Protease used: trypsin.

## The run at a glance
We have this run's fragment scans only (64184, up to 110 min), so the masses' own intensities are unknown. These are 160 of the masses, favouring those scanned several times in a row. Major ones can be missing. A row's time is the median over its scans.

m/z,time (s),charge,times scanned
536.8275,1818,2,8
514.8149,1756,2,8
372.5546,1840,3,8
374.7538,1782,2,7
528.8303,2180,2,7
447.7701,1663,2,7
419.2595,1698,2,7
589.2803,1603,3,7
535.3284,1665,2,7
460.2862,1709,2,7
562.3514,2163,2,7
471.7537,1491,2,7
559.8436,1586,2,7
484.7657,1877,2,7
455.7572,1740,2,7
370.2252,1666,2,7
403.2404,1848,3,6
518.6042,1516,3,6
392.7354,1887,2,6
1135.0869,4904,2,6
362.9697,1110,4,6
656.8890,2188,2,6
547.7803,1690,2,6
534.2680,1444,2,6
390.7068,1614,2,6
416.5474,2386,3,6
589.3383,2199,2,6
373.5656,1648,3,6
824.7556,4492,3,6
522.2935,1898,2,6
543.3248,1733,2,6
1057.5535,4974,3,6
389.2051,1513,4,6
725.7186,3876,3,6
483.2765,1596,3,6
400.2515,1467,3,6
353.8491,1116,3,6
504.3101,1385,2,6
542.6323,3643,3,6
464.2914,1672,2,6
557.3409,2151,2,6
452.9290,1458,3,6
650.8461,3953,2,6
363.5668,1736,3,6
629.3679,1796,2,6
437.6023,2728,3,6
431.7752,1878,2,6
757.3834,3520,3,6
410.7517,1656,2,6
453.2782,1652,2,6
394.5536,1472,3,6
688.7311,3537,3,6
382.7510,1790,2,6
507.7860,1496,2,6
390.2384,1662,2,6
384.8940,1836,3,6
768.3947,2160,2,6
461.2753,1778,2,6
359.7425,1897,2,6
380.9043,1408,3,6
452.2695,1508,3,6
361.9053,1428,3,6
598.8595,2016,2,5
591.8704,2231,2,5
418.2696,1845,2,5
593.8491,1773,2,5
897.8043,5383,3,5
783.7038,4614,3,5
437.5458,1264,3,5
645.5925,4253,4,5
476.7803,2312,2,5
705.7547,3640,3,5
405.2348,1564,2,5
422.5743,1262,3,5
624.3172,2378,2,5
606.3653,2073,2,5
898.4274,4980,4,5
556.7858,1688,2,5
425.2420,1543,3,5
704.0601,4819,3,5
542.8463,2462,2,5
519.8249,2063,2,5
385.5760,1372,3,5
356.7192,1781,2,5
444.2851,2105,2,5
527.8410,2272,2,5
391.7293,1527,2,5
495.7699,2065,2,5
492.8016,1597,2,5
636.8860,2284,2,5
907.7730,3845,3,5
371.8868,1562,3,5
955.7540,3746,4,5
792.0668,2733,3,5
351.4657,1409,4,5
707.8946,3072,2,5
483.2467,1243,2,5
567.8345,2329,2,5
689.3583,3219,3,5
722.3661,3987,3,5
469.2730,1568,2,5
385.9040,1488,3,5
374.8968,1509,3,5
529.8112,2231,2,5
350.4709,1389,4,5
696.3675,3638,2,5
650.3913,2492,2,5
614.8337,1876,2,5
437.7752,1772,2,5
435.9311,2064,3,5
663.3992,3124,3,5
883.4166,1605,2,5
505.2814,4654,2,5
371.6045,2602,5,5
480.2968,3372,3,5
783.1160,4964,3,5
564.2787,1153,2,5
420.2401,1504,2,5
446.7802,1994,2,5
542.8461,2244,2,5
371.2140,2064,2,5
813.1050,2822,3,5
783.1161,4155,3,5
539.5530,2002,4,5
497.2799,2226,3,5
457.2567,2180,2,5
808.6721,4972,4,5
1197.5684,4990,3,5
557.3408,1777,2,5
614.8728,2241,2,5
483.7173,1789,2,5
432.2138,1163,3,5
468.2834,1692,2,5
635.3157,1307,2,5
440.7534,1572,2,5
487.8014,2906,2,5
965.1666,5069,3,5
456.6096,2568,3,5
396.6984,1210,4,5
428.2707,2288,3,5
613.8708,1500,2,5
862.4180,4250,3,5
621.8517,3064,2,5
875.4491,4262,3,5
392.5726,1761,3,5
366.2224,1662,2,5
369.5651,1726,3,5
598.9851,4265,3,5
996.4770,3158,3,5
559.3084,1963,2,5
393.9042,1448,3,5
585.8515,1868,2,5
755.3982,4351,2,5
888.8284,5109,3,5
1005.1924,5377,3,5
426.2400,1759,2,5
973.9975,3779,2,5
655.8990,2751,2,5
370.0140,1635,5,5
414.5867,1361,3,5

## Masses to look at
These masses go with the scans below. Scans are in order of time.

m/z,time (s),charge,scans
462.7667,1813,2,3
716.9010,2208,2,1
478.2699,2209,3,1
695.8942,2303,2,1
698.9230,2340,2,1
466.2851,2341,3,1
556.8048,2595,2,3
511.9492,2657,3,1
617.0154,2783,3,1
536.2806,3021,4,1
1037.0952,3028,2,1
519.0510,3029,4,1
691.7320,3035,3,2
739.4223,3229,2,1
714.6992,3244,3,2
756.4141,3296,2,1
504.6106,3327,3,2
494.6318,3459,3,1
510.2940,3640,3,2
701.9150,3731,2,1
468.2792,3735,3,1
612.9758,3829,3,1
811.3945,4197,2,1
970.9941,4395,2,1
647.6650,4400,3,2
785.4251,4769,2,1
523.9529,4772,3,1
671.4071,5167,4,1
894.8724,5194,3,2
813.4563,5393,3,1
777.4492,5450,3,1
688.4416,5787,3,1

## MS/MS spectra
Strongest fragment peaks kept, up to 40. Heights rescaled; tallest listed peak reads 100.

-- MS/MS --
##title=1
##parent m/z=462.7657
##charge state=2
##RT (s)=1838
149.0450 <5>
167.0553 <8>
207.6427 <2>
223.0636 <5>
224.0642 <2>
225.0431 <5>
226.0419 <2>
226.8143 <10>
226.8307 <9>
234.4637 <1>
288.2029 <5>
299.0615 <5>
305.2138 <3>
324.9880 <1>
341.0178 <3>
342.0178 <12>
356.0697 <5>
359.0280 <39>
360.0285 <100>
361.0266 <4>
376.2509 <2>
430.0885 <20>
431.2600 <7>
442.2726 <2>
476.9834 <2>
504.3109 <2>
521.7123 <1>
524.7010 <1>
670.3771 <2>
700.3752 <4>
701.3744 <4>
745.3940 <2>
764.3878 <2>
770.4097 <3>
Peaks accounted for: none
Candidate sequences: no confident match

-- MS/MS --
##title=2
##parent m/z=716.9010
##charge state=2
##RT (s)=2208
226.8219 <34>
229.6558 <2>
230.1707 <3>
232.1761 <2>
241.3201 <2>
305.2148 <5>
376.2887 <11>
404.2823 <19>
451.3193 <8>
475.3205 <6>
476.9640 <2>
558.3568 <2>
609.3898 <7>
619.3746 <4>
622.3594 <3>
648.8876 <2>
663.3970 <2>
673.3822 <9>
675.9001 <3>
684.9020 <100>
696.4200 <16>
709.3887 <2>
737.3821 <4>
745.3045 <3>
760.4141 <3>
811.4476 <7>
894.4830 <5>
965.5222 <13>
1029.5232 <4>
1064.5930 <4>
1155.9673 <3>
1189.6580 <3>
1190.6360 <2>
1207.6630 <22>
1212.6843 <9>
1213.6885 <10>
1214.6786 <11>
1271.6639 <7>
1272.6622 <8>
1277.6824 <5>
Peaks accounted for:
* 451.3193 = y_1
* 609.3898 = y_3
* 696.4200 = y_4
* 811.4476 = y_5
* 1029.5232 = y_7
* 404.2823 = b_1
* 475.3205 = b_2
* 622.3594 = b_3
* 737.3821 = b_4
* 894.4830 = y_6-CH4SO
* 965.5222 = y_7-CH4SO
* 558.3568 = b_3-CH4SO
* 673.3822 = b_4-CH4SO
* 760.4141 = b_5-CH4SO
* 376.2887 = a_1
* 709.3887 = a_4
* 684.9020 = prec-CH4SO^2
* 305.2148 = whole tag
Candidate sequences:
#1 [TMTpro]-VAM[Oxidation]DSGTK[TMTpro] (confidence 0.99)

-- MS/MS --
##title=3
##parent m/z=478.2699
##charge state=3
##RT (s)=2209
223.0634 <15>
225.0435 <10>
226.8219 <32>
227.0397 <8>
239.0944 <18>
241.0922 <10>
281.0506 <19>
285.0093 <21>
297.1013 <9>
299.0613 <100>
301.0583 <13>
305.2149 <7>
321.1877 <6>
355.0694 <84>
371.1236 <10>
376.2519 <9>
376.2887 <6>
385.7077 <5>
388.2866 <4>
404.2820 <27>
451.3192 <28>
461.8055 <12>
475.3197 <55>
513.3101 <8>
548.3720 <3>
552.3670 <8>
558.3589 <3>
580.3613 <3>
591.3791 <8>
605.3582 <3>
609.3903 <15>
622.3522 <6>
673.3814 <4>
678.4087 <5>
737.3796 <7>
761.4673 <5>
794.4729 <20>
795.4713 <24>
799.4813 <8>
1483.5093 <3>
Same neutral mass as scan 2, in a different charge state and at about the same time. Shared peaks include that scan's b_1, b_2, b_3, b_4, y_1 and y_3.
Peaks accounted for:
* 451.3192 = y_1
* 552.3670 = y_2
* 609.3903 = y_3
* 404.2820 = b_1
* 475.3197 = b_2
* 622.3522 = b_3
* 737.3796 = b_4
* 591.3791 = y_3-H2O
* 678.4087 = y_4-H2O
* 558.3589 = b_3-CH4SO
* 673.3814 = b_4-CH4SO
* 376.2887 = a_1
* 305.2149 = whole tag
Candidate sequences:
#1 [TMTpro]-VAM[Oxidation]DSGTK[TMTpro] (confidence 0.99)

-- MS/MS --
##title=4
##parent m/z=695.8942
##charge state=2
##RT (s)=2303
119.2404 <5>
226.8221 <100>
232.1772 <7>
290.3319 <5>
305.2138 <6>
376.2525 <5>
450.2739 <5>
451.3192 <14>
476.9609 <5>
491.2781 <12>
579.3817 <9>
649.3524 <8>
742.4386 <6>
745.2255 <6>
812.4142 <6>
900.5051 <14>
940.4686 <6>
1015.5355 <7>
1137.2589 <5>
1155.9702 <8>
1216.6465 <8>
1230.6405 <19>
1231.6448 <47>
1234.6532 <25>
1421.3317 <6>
Peaks accounted for:
* 451.3192 = y_1
* 579.3817 = y_2
* 742.4386 = y_3
* 900.5051 = y_5
* 1015.5355 = y_6
* 376.2525 = b_1
* 491.2781 = b_2
* 649.3524 = b_4
* 812.4142 = b_5
* 940.4686 = b_6
* 305.2138 = whole tag
Candidate sequences:
#1 [TMTpro]-ADGTYQK[TMTpro] (confidence 0.99)

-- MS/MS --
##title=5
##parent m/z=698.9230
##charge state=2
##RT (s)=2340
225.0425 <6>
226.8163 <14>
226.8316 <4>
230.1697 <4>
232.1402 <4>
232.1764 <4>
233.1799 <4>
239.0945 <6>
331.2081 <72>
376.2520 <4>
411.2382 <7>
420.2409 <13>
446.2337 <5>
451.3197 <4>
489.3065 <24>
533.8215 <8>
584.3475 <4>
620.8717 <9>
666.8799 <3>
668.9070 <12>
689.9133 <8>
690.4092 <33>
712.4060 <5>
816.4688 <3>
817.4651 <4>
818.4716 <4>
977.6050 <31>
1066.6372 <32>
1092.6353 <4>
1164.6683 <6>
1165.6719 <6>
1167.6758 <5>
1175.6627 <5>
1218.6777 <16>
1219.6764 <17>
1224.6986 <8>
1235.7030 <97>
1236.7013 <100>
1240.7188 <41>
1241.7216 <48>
Peaks accounted for:
* 232.1402 = y_2
* 331.2081 = y_3
* 446.2337 = y_4
* 977.6050 = y_6
* 489.3065 = y_6^2
* 420.2409 = b_1
* 1066.6372 = b_4
* 533.8215 = b_4^2
* 689.9133 = prec-H2O^2
* 690.4092 = prec-NH3^2
Candidate sequences:
#1 [TMTpro]-DVK[TMTpro]DVGR (confidence 0.85)
#2 something unlisted (confidence 0.15)

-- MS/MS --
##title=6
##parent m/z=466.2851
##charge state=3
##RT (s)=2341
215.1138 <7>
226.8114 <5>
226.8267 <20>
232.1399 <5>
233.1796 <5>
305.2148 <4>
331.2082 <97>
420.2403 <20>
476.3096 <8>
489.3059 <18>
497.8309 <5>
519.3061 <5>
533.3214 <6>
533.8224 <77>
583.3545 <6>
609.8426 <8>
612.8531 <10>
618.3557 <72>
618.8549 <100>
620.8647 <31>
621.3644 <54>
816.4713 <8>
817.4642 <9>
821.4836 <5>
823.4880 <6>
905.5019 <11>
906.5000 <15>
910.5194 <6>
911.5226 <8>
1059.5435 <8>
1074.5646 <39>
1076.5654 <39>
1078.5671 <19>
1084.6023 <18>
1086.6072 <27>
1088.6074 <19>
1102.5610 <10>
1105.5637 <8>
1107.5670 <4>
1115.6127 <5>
The same neutral mass as scan 5, in a different charge state and at about the same time. The peaks in common include that scan's b_1, b_4^2, y_2, y_3 and y_6^2.
Peaks accounted for:
* 232.1399 = y_2
* 331.2082 = y_3
* 489.3059 = y_6^2
* 420.2403 = b_1
* 519.3061 = b_2
* 476.3096 = b_3^2
* 533.8224 = b_4^2
* 583.3545 = b_5^2
* 215.1138 = y_2-NH3
* 305.2148 = whole tag
Candidate sequences:
#1 [TMTpro]-DVK[TMTpro]DVGR (confidence 0.98)

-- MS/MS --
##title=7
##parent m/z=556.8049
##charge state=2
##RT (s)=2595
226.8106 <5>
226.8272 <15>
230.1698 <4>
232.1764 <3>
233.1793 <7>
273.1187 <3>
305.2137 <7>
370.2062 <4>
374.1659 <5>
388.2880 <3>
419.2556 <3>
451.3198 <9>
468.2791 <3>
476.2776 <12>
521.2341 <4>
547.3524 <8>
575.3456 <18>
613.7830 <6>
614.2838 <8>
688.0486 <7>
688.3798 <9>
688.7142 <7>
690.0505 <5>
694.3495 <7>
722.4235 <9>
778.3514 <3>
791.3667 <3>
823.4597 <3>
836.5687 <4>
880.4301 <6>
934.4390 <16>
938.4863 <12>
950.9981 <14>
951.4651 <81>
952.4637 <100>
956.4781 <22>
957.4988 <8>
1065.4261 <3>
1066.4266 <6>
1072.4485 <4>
Peaks accounted for:
* 694.3495 = y_6
* 419.2556 = b_1
* 476.2776 = b_2
* 575.3456 = b_3
* 823.4597 = b_5
* 938.4863 = b_6
* 273.1187 = y_2-NH3
* 374.1659 = y_3-NH3
* 521.2341 = y_4-NH3
* 547.3524 = a_3
* 305.2137 = whole tag
Candidate sequences:
#1 [TMTpro]-NGVFTDR (confidence 0.99)

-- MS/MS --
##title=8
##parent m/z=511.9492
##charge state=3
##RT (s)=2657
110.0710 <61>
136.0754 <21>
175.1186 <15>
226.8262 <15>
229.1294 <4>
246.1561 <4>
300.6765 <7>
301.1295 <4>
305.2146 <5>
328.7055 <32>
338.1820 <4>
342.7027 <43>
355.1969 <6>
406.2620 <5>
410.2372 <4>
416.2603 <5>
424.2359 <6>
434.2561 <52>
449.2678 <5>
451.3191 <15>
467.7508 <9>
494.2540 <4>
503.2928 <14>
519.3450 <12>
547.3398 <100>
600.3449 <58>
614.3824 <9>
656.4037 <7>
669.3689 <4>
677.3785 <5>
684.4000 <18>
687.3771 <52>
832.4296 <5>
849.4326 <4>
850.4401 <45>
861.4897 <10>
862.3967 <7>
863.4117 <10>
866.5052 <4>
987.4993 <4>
Peaks accounted for:
* 175.1186 = y_1
* 246.1561 = y_2
* 416.2603 = y_4
* 503.2928 = y_5
* 600.3449 = y_6
* 300.6765 = y_6^2
* 687.3771 = y_7
* 850.4401 = y_8
* 987.4993 = y_9
* 494.2540 = y_9^2
* 434.2561 = b_1
* 547.3398 = b_2
* 684.4000 = b_3
* 342.7027 = b_3^2
* 424.2359 = b_4^2
* 467.7508 = b_5^2
* 229.1294 = y_2-NH3
* 669.3689 = y_7-H2O
* 832.4296 = y_8-H2O
* 406.2620 = a_1
* 519.3450 = a_2
* 656.4037 = a_3
* 301.1295 = HY internal
* 355.1969 = PSAV internal
* 110.0710 = Imm-H
* 136.0754 = Imm-Y
* 305.2146 = whole tag
Candidate sequences:
#1 [TMTpro]-ELHYSPSAVAR (confidence 0.99)

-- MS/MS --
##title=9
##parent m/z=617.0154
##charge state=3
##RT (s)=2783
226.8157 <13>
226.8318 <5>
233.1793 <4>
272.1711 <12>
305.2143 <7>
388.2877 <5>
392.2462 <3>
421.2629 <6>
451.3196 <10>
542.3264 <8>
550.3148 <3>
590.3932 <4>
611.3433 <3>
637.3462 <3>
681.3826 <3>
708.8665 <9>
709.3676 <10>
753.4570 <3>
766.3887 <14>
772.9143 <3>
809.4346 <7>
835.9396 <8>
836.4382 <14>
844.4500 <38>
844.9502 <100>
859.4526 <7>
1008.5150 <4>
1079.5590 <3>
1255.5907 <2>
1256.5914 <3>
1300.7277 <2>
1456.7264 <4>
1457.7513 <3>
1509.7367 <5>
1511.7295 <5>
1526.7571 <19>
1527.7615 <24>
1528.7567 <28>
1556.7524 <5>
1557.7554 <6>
Peaks accounted for:
* 451.3196 = y_1
* 421.2629 = y_4^2
* 542.3264 = y_6^2
* 392.2462 = b_1
* 550.3148 = b_3
* 637.3462 = b_4
* 766.3887 = b_5
* 1008.5150 = b_7
* 1079.5590 = b_8
* 590.3932 = y_2-NH3
* 753.4570 = y_3-NH3
* 611.3433 = prec-NH3^3
* 305.2143 = whole tag
Candidate sequences:
#1 [TMTpro]-SSASEIEAYRK[TMTpro] (confidence 0.99)

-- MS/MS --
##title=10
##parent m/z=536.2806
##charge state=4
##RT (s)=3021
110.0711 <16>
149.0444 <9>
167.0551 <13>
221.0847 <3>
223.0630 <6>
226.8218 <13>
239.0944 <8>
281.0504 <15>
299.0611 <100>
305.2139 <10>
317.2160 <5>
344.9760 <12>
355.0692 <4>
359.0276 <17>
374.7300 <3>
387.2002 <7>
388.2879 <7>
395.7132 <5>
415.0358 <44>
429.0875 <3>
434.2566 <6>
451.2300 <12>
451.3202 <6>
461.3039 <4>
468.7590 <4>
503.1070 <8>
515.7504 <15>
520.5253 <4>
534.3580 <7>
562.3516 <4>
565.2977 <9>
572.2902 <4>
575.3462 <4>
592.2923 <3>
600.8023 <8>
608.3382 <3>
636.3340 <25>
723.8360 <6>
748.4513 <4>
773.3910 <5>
Peaks accounted for:
* 451.3202 = y_1
* 434.2566 = b_1
* 565.2977 = b_2
* 636.3340 = b_3
* 773.3910 = b_4
* 387.2002 = b_4^2
* 451.2300 = b_5^2
* 515.7504 = b_6^2
* 572.2902 = b_7^2
* 600.8023 = b_8^2
* 592.2923 = b_8-NH3^2
* 608.3382 = a_3
* 110.0711 = Imm-H
* 305.2139 = whole tag
Candidate sequences:
#1 [TMTpro]-EMAHQELGMEVMK[TMTpro] selected as M+1 (confidence 0.99)

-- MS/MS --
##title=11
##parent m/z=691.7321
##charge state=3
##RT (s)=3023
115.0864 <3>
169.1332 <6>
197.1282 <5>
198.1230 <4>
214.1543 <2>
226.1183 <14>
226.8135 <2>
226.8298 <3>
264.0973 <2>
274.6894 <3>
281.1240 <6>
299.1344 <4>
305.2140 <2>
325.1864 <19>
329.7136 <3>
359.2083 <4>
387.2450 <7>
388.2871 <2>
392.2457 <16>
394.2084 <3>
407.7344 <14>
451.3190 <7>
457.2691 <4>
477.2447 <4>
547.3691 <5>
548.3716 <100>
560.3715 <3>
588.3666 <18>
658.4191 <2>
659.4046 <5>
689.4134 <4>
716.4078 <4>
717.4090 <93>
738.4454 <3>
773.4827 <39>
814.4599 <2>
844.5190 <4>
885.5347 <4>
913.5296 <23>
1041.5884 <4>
Peaks accounted for:
* 451.3190 = y_1
* 548.3716 = y_2
* 274.6894 = y_2^2
* 773.4827 = y_4
* 387.2450 = y_4^2
* 844.5190 = y_5
* 392.2457 = b_1
* 588.3666 = b_3
* 717.4090 = b_4
* 814.4599 = b_5
* 913.5296 = b_6
* 1041.5884 = b_7
* 658.4191 = y_3-H2O
* 659.4046 = y_3-NH3
* 560.3715 = a_3
* 689.4134 = a_4
* 885.5347 = a_6
* 169.1332 = PV-CO internal
* 197.1282 = PV internal
* 198.1230 = PQ-CO internal
* 226.1183 = PQ internal
* 325.1864 = PVQ internal
* 394.2084 = APQP internal
* 305.2140 = whole tag
Candidate sequences:
#1 [TMTpro]-SPVEPVQSTAPQPK[TMTpro] (confidence 0.99)

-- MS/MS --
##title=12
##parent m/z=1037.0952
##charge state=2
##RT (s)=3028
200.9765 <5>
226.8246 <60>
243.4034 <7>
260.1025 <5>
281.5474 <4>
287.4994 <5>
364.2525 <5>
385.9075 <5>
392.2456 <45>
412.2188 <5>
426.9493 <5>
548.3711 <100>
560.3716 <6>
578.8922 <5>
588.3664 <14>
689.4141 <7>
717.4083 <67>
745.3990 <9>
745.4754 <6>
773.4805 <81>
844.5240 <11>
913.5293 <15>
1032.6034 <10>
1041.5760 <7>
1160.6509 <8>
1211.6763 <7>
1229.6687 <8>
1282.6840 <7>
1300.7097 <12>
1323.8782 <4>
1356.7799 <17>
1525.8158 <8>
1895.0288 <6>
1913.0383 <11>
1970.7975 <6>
The same neutral mass as scan 11, in a different charge state and at about the same time. The peaks in common include that scan's b_1, b_3, b_4, b_6, y_2, y_4 and y_5.
Peaks accounted for:
* 548.3711 = y_2
* 773.4805 = y_4
* 844.5240 = y_5
* 1032.6034 = y_7
* 1160.6509 = y_8
* 1356.7799 = y_10
* 392.2456 = b_1
* 588.3664 = b_3
* 717.4083 = b_4
* 913.5293 = b_6
* 1229.6687 = b_9
* 1300.7097 = b_10
* 1525.8158 = b_12
* 1282.6840 = b_10-H2O
* 364.2525 = a_1
* 560.3716 = a_3
* 689.4141 = a_4
* 412.2188 = PVQS internal
Candidate sequences:
#1 [TMTpro]-SPVEPVQSTAPQPK[TMTpro] (confidence 0.99)

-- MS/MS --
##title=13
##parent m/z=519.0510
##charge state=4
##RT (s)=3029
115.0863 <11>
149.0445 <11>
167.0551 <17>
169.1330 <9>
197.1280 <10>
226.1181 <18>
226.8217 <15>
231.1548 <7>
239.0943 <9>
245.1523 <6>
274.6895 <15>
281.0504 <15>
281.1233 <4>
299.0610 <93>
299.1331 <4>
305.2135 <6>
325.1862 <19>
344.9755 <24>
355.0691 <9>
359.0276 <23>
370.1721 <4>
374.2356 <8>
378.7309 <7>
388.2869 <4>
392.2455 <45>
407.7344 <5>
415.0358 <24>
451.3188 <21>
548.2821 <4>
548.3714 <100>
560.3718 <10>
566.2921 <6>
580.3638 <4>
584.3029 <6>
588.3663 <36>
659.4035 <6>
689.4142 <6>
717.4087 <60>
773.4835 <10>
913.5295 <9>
The same neutral mass as scan 11, in a different charge state and at about the same time. Recurring here: that scan's b_1, b_3, b_4, b_6, y_1, y_2, y_2^2 and y_4.
Peaks accounted for:
* 451.3188 = y_1
* 548.3714 = y_2
* 274.6895 = y_2^2
* 773.4835 = y_4
* 392.2455 = b_1
* 588.3663 = b_3
* 717.4087 = b_4
* 913.5295 = b_6
* 659.4035 = y_3-NH3
* 378.7309 = y_4-NH3^2
* 560.3718 = a_3
* 689.4142 = a_4
* 169.1330 = PV-CO internal
* 197.1280 = PV internal
* 226.1181 = PQ internal
* 325.1862 = PVQ internal
* 584.3029 = PVQSTA internal
* 305.2135 = whole tag
Candidate sequences:
#1 [TMTpro]-SPVEPVQSTAPQPK[TMTpro] (confidence 0.99)

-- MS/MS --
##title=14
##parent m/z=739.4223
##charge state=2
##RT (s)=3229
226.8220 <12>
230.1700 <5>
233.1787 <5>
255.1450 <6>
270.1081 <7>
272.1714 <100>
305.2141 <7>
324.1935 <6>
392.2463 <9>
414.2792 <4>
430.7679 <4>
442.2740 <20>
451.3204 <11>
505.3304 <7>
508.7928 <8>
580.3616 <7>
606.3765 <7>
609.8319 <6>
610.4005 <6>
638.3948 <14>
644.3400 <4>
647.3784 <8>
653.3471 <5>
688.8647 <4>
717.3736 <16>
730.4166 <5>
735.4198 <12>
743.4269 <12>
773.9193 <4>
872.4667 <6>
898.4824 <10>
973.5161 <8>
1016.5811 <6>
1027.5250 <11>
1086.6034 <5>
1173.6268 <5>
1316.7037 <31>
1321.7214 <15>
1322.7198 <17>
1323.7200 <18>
Peaks accounted for:
* 451.3204 = y_1
* 580.3616 = y_2
* 743.4269 = y_3
* 872.4667 = y_4
* 973.5161 = y_5
* 1086.6034 = y_6
* 392.2463 = b_1
* 505.3304 = b_2
* 606.3765 = b_3
* 735.4198 = b_4
* 898.4824 = b_5
* 1027.5250 = b_6
* 730.4166 = prec-H2O^2
* 305.2141 = whole tag
Candidate sequences:
#1 [TMTpro]-SLTEYEK[TMTpro] (confidence 0.99)

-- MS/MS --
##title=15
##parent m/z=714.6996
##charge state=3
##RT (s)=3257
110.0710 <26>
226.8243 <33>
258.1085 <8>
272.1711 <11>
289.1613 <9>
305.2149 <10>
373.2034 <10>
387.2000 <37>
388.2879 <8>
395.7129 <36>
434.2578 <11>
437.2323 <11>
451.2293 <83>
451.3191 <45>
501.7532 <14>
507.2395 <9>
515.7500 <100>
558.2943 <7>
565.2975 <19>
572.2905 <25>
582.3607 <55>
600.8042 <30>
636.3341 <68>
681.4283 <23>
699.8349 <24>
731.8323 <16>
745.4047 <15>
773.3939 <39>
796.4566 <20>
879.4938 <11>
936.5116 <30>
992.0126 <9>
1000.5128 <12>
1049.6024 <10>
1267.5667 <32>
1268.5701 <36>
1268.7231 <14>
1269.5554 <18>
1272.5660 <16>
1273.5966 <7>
Peaks accounted for:
* 451.3191 = y_1
* 582.3607 = y_2
* 681.4283 = y_3
* 434.2578 = b_1
* 565.2975 = b_2
* 636.3341 = b_3
* 773.3939 = b_4
* 387.2000 = b_4^2
* 451.2293 = b_5^2
* 515.7500 = b_6^2
* 572.2905 = b_7^2
* 600.8042 = b_8^2
* 507.2395 = b_6-NH3^2
* 258.1085 = QE internal
* 110.0710 = Imm-H
* 305.2149 = whole tag
Candidate sequences:
#1 [TMTpro]-EMAHQELGMEVMK[TMTpro] selected as M+1 (confidence 0.90)

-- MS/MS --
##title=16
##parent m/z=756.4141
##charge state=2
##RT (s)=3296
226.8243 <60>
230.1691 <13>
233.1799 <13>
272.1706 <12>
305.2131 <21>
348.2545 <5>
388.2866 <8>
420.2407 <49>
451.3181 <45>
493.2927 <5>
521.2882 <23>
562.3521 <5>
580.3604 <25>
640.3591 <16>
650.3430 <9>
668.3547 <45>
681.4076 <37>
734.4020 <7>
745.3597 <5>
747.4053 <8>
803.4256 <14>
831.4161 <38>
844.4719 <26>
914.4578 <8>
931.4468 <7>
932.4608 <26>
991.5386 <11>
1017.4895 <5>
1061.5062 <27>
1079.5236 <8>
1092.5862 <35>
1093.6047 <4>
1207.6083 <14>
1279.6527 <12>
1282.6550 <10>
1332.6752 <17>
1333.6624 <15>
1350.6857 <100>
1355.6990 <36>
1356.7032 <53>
Peaks accounted for:
* 451.3181 = y_1
* 580.3604 = y_2
* 681.4076 = y_3
* 844.4719 = y_4
* 991.5386 = y_5
* 1092.5862 = y_6
* 420.2407 = b_1
* 521.2882 = b_2
* 668.3547 = b_3
* 831.4161 = b_4
* 932.4608 = b_5
* 1061.5062 = b_6
* 562.3521 = y_2-H2O
* 650.3430 = b_3-H2O
* 914.4578 = b_5-H2O
* 493.2927 = a_2
* 640.3591 = a_3
* 803.4256 = a_4
* 747.4053 = prec-H2O^2
* 305.2131 = whole tag
Candidate sequences:
#1 [TMTpro]-DTFYTEK[TMTpro] (confidence 0.99)

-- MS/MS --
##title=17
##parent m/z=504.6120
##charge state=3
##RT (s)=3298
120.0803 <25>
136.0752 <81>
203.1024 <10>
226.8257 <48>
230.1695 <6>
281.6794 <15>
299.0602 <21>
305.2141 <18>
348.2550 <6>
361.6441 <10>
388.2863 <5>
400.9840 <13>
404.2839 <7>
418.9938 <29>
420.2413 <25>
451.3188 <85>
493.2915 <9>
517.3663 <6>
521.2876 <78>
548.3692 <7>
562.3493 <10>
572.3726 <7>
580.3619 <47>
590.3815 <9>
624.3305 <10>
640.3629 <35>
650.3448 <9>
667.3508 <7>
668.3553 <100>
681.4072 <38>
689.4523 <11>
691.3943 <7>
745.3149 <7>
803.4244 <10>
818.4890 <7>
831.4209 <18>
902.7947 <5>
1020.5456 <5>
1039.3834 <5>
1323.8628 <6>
The same neutral mass as scan 16, at another charge and at about the same time. Recurring here: scan 16's b_1, b_2, b_3, b_4, y_1, y_2 and y_3.
Peaks accounted for:
* 451.3188 = y_1
* 580.3619 = y_2
* 681.4072 = y_3
* 420.2413 = b_1
* 521.2876 = b_2
* 668.3553 = b_3
* 831.4209 = b_4
* 562.3493 = y_2-H2O
* 281.6794 = y_2-H2O^2
* 650.3448 = b_3-H2O
* 493.2915 = a_2
* 640.3629 = a_3
* 803.4244 = a_4
* 120.0803 = Imm-F
* 136.0752 = Imm-Y
* 305.2141 = whole tag
Candidate sequences:
#1 [TMTpro]-DTFYTEK[TMTpro] (confidence 0.98)

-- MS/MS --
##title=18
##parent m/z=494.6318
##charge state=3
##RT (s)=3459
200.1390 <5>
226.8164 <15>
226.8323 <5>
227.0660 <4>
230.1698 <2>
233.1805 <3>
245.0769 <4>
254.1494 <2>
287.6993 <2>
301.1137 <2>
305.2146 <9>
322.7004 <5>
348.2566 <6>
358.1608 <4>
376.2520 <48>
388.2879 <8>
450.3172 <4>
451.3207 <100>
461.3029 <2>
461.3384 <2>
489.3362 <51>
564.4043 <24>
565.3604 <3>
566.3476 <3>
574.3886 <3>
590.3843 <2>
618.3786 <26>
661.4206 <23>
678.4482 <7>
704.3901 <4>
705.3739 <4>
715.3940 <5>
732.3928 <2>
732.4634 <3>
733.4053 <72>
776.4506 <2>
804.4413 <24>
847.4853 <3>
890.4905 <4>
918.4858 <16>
Peaks accounted for:
* 451.3207 = y_1
* 564.4043 = y_2
* 678.4482 = y_3
* 376.2520 = b_1
* 489.3362 = b_2
* 618.3786 = b_3
* 733.4053 = b_4
* 804.4413 = b_5
* 918.4858 = b_6
* 661.4206 = y_3-NH3
* 732.4634 = y_4-NH3
* 847.4853 = y_5-NH3
* 715.3940 = b_4-H2O
* 348.2566 = a_1
* 461.3384 = a_2
* 590.3843 = a_3
* 776.4506 = a_5
* 890.4905 = a_6
* 227.0660 = ED-H2O internal
* 245.0769 = ED internal
* 301.1137 = DAN internal
* 358.1608 = LED internal
* 305.2146 = whole tag
Candidate sequences:
#1 [TMTpro]-ALEDANLK[TMTpro] (confidence 0.99)

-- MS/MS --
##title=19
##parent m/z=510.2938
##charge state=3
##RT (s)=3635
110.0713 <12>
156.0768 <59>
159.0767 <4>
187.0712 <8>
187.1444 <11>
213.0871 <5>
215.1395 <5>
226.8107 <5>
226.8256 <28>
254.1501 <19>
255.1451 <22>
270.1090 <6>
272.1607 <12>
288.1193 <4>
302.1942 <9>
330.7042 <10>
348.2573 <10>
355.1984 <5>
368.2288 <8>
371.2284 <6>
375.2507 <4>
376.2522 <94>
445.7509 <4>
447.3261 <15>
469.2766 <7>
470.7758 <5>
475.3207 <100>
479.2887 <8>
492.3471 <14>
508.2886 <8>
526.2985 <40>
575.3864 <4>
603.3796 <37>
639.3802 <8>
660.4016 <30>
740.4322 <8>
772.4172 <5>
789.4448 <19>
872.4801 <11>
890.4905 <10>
Peaks accounted for:
* 156.0768 = y_1
* 255.1451 = y_2
* 368.2288 = y_3
* 469.2766 = y_4
* 526.2985 = y_5
* 639.3802 = y_6
* 740.4322 = y_7
* 376.2522 = b_1
* 475.3207 = b_2
* 603.3796 = b_3
* 660.4016 = b_4
* 789.4448 = b_5
* 890.4905 = b_6
* 508.2886 = y_5-H2O
* 772.4172 = b_5-NH3
* 872.4801 = b_6-H2O
* 348.2573 = a_1
* 447.3261 = a_2
* 575.3864 = a_3
* 159.0767 = GT internal
* 187.0712 = GE internal
* 187.1444 = TI-CO internal
* 215.1395 = TI internal
* 254.1501 = TIG-H2O internal
* 270.1090 = GET-H2O internal
* 272.1607 = TIG internal
* 288.1193 = GET internal
* 371.2284 = GTLV internal
* 110.0713 = Imm-H
Candidate sequences:
#1 [TMTpro]-AVQGETIGTLVH (confidence 0.99)

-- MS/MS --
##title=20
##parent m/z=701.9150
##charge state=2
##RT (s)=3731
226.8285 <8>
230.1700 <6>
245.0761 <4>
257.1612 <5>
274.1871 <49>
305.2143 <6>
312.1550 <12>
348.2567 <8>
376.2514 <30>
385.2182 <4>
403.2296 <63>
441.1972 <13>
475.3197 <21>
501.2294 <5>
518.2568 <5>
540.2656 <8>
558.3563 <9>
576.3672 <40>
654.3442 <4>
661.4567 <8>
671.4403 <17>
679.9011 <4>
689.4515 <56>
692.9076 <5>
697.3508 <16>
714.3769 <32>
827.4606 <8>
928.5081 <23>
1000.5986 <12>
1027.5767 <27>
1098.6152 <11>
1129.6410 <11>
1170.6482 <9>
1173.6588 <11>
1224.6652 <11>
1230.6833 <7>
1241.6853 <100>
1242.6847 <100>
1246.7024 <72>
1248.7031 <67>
Peaks accounted for:
* 274.1871 = y_2
* 403.2296 = y_3
* 518.2568 = y_4
* 714.3769 = y_6
* 827.4606 = y_7
* 928.5081 = y_8
* 1027.5767 = y_9
* 376.2514 = b_1
* 475.3197 = b_2
* 576.3672 = b_3
* 689.4515 = b_4
* 1000.5986 = b_7
* 1129.6410 = b_8
* 257.1612 = y_2-NH3
* 385.2182 = y_3-H2O
* 501.2294 = y_4-NH3
* 697.3508 = y_6-NH3
* 558.3563 = b_3-H2O
* 671.4403 = b_4-H2O
* 348.2567 = a_1
* 661.4567 = a_4
* 692.9076 = prec-H2O^2
* 245.0761 = DE internal
* 312.1550 = PVD internal
* 441.1972 = PVDE internal
* 540.2656 = PVDEV internal
* 305.2143 = whole tag
Candidate sequences:
#1 [TMTpro]-AVTIPVDEVR (confidence 0.99)

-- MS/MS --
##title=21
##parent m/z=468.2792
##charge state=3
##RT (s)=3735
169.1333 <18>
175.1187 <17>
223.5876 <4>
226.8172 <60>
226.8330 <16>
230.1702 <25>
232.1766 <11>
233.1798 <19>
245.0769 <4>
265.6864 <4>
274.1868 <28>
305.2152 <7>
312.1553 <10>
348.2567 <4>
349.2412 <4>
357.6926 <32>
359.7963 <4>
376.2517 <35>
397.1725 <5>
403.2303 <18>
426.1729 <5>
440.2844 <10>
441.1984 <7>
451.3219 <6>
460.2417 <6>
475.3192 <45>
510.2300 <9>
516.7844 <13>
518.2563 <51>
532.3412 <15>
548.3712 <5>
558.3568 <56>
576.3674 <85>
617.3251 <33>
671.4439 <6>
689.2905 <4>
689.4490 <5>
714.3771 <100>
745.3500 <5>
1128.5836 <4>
Same neutral mass as scan 20, at another charge and at about the same time. Shared peaks include scan 20's b_1, b_2, b_3, b_4, y_2, y_3, y_4 and y_6.
Peaks accounted for:
* 175.1187 = y_1
* 274.1868 = y_2
* 403.2303 = y_3
* 518.2563 = y_4
* 617.3251 = y_5
* 714.3771 = y_6
* 357.6926 = y_6^2
* 376.2517 = b_1
* 475.3192 = b_2
* 576.3674 = b_3
* 689.4490 = b_4
* 558.3568 = b_3-H2O
* 671.4439 = b_4-H2O
* 348.2567 = a_1
* 548.3712 = a_3
* 245.0769 = DE internal
* 312.1553 = PVD internal
* 441.1984 = PVDE internal
* 305.2152 = whole tag
Candidate sequences:
#1 [TMTpro]-AVTIPVDEVR (confidence 0.99)

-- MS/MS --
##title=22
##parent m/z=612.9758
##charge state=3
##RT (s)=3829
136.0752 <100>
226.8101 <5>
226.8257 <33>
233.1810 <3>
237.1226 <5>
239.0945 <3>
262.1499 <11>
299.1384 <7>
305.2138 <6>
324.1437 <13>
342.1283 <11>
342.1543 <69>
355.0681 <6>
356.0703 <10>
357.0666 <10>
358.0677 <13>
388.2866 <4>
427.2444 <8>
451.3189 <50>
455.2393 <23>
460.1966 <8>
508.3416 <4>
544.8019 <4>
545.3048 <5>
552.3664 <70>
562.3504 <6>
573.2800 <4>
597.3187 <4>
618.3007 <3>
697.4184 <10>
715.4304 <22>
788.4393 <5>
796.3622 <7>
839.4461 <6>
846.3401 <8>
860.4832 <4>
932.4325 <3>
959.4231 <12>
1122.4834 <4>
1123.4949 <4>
Peaks accounted for:
* 451.3189 = y_1
* 552.3664 = y_2
* 715.4304 = y_3
* 342.1543 = b_3
* 455.2393 = b_4
* 796.3622 = b_7
* 959.4231 = b_8
* 1122.4834 = b_9
* 697.4184 = y_3-H2O
* 860.4832 = y_4-H2O
* 324.1437 = b_3-H2O
* 427.2444 = a_4
* 342.1283 = PED internal
* 136.0752 = Imm-Y
* 305.2138 = whole tag
* 1123.4949 = b_9 isotope
Candidate sequences:
#1 GFHIPEDYYYTK[TMTpro] (confidence 0.99)

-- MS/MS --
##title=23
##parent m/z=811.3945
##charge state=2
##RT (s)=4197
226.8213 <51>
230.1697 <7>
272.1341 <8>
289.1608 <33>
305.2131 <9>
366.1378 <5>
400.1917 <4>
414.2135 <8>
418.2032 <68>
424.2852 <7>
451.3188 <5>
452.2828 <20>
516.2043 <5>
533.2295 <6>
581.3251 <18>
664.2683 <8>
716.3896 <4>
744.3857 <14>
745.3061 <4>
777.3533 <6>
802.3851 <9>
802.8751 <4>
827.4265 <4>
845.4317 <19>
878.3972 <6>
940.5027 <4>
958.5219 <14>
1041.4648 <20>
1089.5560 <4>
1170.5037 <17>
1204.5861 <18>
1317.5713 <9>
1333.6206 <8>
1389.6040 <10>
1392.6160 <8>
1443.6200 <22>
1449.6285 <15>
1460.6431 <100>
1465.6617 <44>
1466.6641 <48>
Peaks accounted for:
* 289.1608 = y_2
* 418.2032 = y_3
* 533.2295 = y_4
* 664.2683 = y_5
* 777.3533 = y_6
* 878.3972 = y_7
* 1041.4648 = y_8
* 1170.5037 = y_9
* 452.2828 = b_1
* 581.3251 = b_2
* 744.3857 = b_3
* 845.4317 = b_4
* 958.5219 = b_5
* 1089.5560 = b_6
* 1204.5861 = b_7
* 1333.6206 = b_8
* 272.1341 = y_2-NH3
* 400.1917 = y_3-H2O
* 516.2043 = y_4-NH3
* 827.4265 = b_4-H2O
* 940.5027 = b_5-H2O
* 424.2852 = a_1
* 716.3896 = a_3
* 802.3851 = prec-H2O^2
* 802.8751 = prec-NH3^2
* 305.2131 = whole tag
Candidate sequences:
#1 [TMTpro]-FEYTLMDENR (confidence 0.99)

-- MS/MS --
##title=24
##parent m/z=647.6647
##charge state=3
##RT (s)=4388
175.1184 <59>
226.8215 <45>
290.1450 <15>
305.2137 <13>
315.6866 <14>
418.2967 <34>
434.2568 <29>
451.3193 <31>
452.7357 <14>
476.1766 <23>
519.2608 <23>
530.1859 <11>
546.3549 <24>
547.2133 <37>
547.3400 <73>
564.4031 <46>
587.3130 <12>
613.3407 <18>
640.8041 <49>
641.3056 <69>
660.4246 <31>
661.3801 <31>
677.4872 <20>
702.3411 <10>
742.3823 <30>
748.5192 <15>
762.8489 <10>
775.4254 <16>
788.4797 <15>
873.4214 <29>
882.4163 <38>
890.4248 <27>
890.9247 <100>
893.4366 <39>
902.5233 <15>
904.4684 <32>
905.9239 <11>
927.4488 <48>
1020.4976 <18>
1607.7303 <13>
Peaks accounted for:
* 175.1184 = y_1
* 290.1450 = y_2
* 315.6866 = y_5^2
* 519.2608 = y_8^2
* 640.8041 = y_10^2
* 418.2967 = b_1
* 546.3549 = b_2
* 661.3801 = b_3
* 775.4254 = b_4
* 904.4684 = b_5
* 613.3407 = y_5-NH3
* 742.3823 = y_6-NH3
* 873.4214 = y_7-NH3
* 1020.4976 = y_8-NH3
* 305.2137 = whole tag
* 641.3056 = y_10^2 isotope
Candidate sequences:
#1 [TMTpro]-LQDNEFMEALRDR (confidence 0.99)

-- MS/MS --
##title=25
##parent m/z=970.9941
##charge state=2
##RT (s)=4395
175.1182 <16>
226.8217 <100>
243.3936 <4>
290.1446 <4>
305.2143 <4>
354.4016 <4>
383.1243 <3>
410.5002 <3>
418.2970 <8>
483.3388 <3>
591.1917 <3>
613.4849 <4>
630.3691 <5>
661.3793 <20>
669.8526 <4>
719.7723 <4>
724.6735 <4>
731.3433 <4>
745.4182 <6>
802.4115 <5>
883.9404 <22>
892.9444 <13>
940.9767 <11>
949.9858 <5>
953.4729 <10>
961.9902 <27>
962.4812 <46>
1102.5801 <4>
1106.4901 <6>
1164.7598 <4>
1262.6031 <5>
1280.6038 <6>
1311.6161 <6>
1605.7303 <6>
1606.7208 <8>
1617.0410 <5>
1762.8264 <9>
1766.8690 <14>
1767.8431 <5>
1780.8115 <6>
The same neutral mass as scan 24, in a different charge state and at about the same time. The peaks in common include scan 24's b_1, b_3, y_1 and y_2.
Peaks accounted for:
* 175.1182 = y_1
* 290.1446 = y_2
* 630.3691 = y_5
* 1280.6038 = y_10
* 418.2970 = b_1
* 661.3793 = b_3
* 1311.6161 = b_8
* 1766.8690 = b_12
* 883.9404 = b_12^2
* 1262.6031 = y_10-H2O
* 961.9902 = prec-H2O^2
* 962.4812 = prec-NH3^2
* 305.2143 = whole tag
Candidate sequences:
#1 [TMTpro]-LQDNEFMEALRDR (confidence 0.90)

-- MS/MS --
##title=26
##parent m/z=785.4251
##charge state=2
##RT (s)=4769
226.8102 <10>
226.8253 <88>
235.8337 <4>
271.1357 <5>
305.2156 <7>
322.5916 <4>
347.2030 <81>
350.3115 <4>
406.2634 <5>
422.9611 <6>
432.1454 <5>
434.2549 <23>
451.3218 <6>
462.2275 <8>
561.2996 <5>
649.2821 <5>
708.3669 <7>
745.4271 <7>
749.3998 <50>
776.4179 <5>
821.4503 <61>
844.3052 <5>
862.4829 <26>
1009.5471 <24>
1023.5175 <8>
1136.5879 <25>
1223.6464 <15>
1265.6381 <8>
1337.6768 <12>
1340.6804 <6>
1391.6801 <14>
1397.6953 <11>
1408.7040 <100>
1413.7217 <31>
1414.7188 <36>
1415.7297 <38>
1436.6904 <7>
Peaks accounted for:
* 347.2030 = y_3
* 462.2275 = y_4
* 561.2996 = y_5
* 708.3669 = y_6
* 821.4503 = y_7
* 1023.5175 = y_9
* 1136.5879 = y_10
* 434.2549 = b_1
* 749.3998 = b_4
* 862.4829 = b_5
* 1009.5471 = b_6
* 1223.6464 = b_8
* 406.2634 = a_1
* 776.4179 = prec-H2O^2
* 305.2156 = whole tag
Candidate sequences:
#1 [TMTpro]-EISDIFVDATR (confidence 0.99)

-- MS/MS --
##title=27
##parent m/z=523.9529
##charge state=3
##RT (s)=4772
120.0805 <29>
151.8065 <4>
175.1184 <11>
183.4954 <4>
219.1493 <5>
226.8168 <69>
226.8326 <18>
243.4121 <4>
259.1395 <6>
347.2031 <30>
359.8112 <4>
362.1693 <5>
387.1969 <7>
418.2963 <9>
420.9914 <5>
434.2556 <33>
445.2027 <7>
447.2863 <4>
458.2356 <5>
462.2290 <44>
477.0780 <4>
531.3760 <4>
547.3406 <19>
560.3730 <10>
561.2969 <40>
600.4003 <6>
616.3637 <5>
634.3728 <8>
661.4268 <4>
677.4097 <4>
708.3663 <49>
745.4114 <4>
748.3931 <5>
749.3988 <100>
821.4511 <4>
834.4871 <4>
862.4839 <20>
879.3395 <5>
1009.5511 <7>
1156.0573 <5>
The same neutral mass as scan 26, at another charge and at about the same time. Shared peaks include scan 26's b_4, b_5, b_6, y_3, y_4, y_5, y_6 and y_7.
Peaks accounted for:
* 175.1184 = y_1
* 347.2031 = y_3
* 462.2290 = y_4
* 561.2969 = y_5
* 708.3663 = y_6
* 821.4511 = y_7
* 434.2556 = b_1
* 547.3406 = b_2
* 634.3728 = b_3
* 749.3988 = b_4
* 862.4839 = b_5
* 1009.5511 = b_6
* 259.1395 = y_2-NH3
* 445.2027 = y_4-NH3
* 616.3637 = b_3-H2O
* 834.4871 = a_5
* 362.1693 = FVD internal
* 120.0805 = Imm-F
Candidate sequences:
#1 [TMTpro]-EISDIFVDATR (confidence 0.99)

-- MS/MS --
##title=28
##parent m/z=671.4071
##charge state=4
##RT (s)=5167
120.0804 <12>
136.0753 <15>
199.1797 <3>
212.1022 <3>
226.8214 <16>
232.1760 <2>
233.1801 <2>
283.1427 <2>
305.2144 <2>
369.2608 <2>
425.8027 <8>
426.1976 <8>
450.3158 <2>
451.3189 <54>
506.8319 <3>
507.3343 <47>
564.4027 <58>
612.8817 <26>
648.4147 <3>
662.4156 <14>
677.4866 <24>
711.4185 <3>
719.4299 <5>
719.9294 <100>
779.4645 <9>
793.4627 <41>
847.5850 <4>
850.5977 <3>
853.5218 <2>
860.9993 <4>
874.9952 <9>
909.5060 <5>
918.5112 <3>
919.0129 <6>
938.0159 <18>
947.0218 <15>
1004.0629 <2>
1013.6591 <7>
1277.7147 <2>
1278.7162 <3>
Peaks accounted for:
* 451.3189 = y_1
* 564.4027 = y_2
* 677.4866 = y_3
* 847.5850 = y_5
* 369.2608 = b_1^2
* 850.5977 = b_2
* 425.8027 = b_2^2
* 1013.6591 = b_3
* 507.3343 = b_3^2
* 612.8817 = b_5^2
* 662.4156 = b_6^2
* 719.9294 = b_7^2
* 793.4627 = b_8^2
* 874.9952 = b_9^2
* 918.5112 = b_10^2
* 947.0218 = b_11^2
* 711.4185 = b_7-NH3^2
* 909.5060 = b_10-H2O^2
* 938.0159 = b_11-H2O^2
* 212.1022 = PN internal
* 426.1976 = PNVD internal
* 120.0804 = Imm-F
* 136.0753 = Imm-Y
* 305.2144 = whole tag
* 919.0129 = b_10^2 isotope
Candidate sequences:
#1 [TMTpro]-K[TMTpro]LYPNVDFYSGIILK[TMTpro] (confidence 0.99)

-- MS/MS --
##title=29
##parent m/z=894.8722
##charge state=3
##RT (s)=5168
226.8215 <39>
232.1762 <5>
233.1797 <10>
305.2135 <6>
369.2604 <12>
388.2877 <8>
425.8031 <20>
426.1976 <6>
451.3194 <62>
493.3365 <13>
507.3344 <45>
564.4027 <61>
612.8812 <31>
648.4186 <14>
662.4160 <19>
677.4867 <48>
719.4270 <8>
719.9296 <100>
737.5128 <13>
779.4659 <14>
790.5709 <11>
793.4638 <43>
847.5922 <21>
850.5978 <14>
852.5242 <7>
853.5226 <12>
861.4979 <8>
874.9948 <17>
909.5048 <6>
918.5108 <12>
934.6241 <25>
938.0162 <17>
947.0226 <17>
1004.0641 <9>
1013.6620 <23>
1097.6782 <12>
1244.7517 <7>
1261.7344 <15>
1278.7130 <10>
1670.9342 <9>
The same neutral mass as scan 28, at another charge and at about the same time. Shared peaks include that scan's b_8^2, b_9^2, b_10^2, b_11^2, y_1, y_2, y_3 and y_5.
Peaks accounted for:
* 451.3194 = y_1
* 564.4027 = y_2
* 677.4867 = y_3
* 790.5709 = y_4
* 847.5922 = y_5
* 934.6241 = y_6
* 1097.6782 = y_7
* 1244.7517 = y_8
* 737.5128 = b_1
* 369.2604 = b_1^2
* 850.5978 = b_2
* 425.8031 = b_2^2
* 1013.6620 = b_3
* 507.3344 = b_3^2
* 612.8812 = b_5^2
* 662.4160 = b_6^2
* 719.9296 = b_7^2
* 793.4638 = b_8^2
* 874.9948 = b_9^2
* 918.5108 = b_10^2
* 947.0226 = b_11^2
* 909.5048 = b_10-H2O^2
* 938.0162 = b_11-H2O^2
* 426.1976 = PNVD internal
* 305.2135 = whole tag
Candidate sequences:
#1 [TMTpro]-K[TMTpro]LYPNVDFYSGIILK[TMTpro] (confidence 0.99)

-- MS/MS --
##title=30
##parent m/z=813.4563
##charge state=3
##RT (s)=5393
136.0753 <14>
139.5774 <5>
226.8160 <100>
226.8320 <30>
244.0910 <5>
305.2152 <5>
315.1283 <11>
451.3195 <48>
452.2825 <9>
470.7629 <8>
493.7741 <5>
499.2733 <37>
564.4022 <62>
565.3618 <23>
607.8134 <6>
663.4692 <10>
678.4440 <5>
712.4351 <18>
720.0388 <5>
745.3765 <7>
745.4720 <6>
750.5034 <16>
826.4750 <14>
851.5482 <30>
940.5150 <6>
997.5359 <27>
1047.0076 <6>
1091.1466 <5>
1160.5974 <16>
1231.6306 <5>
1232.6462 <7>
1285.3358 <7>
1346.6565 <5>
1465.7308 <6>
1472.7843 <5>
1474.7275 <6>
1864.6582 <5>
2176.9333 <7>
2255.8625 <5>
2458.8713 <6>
Peaks accounted for:
* 451.3195 = y_1
* 564.4022 = y_2
* 663.4692 = y_3
* 750.5034 = y_4
* 851.5482 = y_5
* 452.2825 = b_1
* 565.3618 = b_2
* 712.4351 = b_3
* 826.4750 = b_4
* 940.5150 = b_5
* 997.5359 = b_6
* 1160.5974 = b_7
* 1231.6306 = b_8
* 1346.6565 = b_9
* 1474.7275 = b_10
* 244.0910 = DQ internal
* 315.1283 = ADQ internal
* 136.0753 = Imm-Y
* 305.2152 = whole tag
Candidate sequences:
#1 [TMTpro]-FLFNNGYADQITSVLK[TMTpro] (confidence 0.99)

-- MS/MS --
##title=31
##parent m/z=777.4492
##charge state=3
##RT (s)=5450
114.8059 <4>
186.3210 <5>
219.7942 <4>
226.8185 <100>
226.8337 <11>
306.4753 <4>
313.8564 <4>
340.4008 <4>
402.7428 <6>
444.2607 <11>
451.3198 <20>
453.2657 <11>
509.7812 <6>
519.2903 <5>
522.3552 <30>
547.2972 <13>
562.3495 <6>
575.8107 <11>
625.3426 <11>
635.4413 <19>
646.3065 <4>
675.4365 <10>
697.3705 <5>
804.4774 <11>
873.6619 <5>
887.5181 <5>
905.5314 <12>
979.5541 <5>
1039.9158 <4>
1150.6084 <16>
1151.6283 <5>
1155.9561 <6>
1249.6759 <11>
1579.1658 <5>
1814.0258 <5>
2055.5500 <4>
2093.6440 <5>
Peaks accounted for:
* 451.3198 = y_1
* 522.3552 = y_2
* 635.4413 = y_3
* 562.3495 = b_3
* 675.4365 = b_4
* 804.4774 = b_5
* 905.5314 = b_6
* 1150.6084 = b_9
* 1249.6759 = b_10
* 887.5181 = b_6-H2O
Candidate sequences:
#1 [TMTpro]-SLGIETMGGVMTTLIAK[TMTpro] (confidence 0.99)

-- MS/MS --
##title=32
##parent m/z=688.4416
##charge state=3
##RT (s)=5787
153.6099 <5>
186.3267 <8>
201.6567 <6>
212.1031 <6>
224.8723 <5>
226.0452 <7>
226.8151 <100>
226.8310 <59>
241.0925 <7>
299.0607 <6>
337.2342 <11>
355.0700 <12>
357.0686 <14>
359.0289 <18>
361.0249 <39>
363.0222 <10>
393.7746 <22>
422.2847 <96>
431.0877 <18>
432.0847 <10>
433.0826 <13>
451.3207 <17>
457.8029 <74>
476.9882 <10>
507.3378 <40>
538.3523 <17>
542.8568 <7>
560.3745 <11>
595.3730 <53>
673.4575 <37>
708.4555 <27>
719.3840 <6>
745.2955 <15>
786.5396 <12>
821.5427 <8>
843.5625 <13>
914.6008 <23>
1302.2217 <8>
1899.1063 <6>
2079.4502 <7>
Peaks accounted for:
* 451.3207 = y_1
* 538.3523 = y_2
* 595.3730 = y_3
* 708.4555 = y_4
* 821.5427 = y_5
* 560.3745 = b_3
* 673.4575 = b_4
* 786.5396 = b_5
* 843.5625 = b_6
* 914.6008 = b_7
Candidate sequences:
#1 [TMTpro]-AAIIIGAVAGTLIGSK[TMTpro] (confidence 0.99)

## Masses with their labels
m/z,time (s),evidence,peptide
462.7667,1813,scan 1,unknown
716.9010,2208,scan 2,[TMTpro]-VAM[Oxidation]DSGTK[TMTpro]
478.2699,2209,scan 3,[TMTpro]-VAM[Oxidation]DSGTK[TMTpro]
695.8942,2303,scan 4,[TMTpro]-ADGTYQK[TMTpro]
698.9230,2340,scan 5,[TMTpro]-DVK[TMTpro]DVGR
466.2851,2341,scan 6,[TMTpro]-DVK[TMTpro]DVGR
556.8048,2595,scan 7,[TMTpro]-NGVFTDR
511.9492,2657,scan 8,[TMTpro]-ELHYSPSAVAR
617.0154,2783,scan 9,[TMTpro]-SSASEIEAYRK[TMTpro]
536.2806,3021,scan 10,[TMTpro]-EMAHQELGMEVMK[TMTpro] selected as M+1
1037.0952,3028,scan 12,[TMTpro]-SPVEPVQSTAPQPK[TMTpro]
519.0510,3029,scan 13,[TMTpro]-SPVEPVQSTAPQPK[TMTpro]
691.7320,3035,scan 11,[TMTpro]-SPVEPVQSTAPQPK[TMTpro]
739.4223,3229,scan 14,[TMTpro]-SLTEYEK[TMTpro]
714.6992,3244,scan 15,[TMTpro]-EMAHQELGMEVMK[TMTpro] selected as M+1
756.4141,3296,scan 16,[TMTpro]-DTFYTEK[TMTpro]
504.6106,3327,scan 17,[TMTpro]-DTFYTEK[TMTpro]
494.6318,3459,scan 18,[TMTpro]-ALEDANLK[TMTpro]
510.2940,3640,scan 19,[TMTpro]-AVQGETIGTLVH
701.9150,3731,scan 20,[TMTpro]-AVTIPVDEVR
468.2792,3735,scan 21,[TMTpro]-AVTIPVDEVR
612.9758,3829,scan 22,GFHIPEDYYYTK[TMTpro]
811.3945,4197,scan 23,[TMTpro]-FEYTLMDENR
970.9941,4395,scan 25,[TMTpro]-LQDNEFMEALRDR
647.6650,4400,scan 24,[TMTpro]-LQDNEFMEALRDR
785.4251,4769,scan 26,[TMTpro]-EISDIFVDATR
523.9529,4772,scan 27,[TMTpro]-EISDIFVDATR
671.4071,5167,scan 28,[TMTpro]-K[TMTpro]LYPNVDFYSGIILK[TMTpro]
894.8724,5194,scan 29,[TMTpro]-K[TMTpro]LYPNVDFYSGIILK[TMTpro]
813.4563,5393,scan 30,[TMTpro]-FLFNNGYADQITSVLK[TMTpro]
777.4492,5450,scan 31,[TMTpro]-SLGIETMGGVMTTLIAK[TMTpro]
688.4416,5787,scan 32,[TMTpro]-AAIIIGAVAGTLIGSK[TMTpro]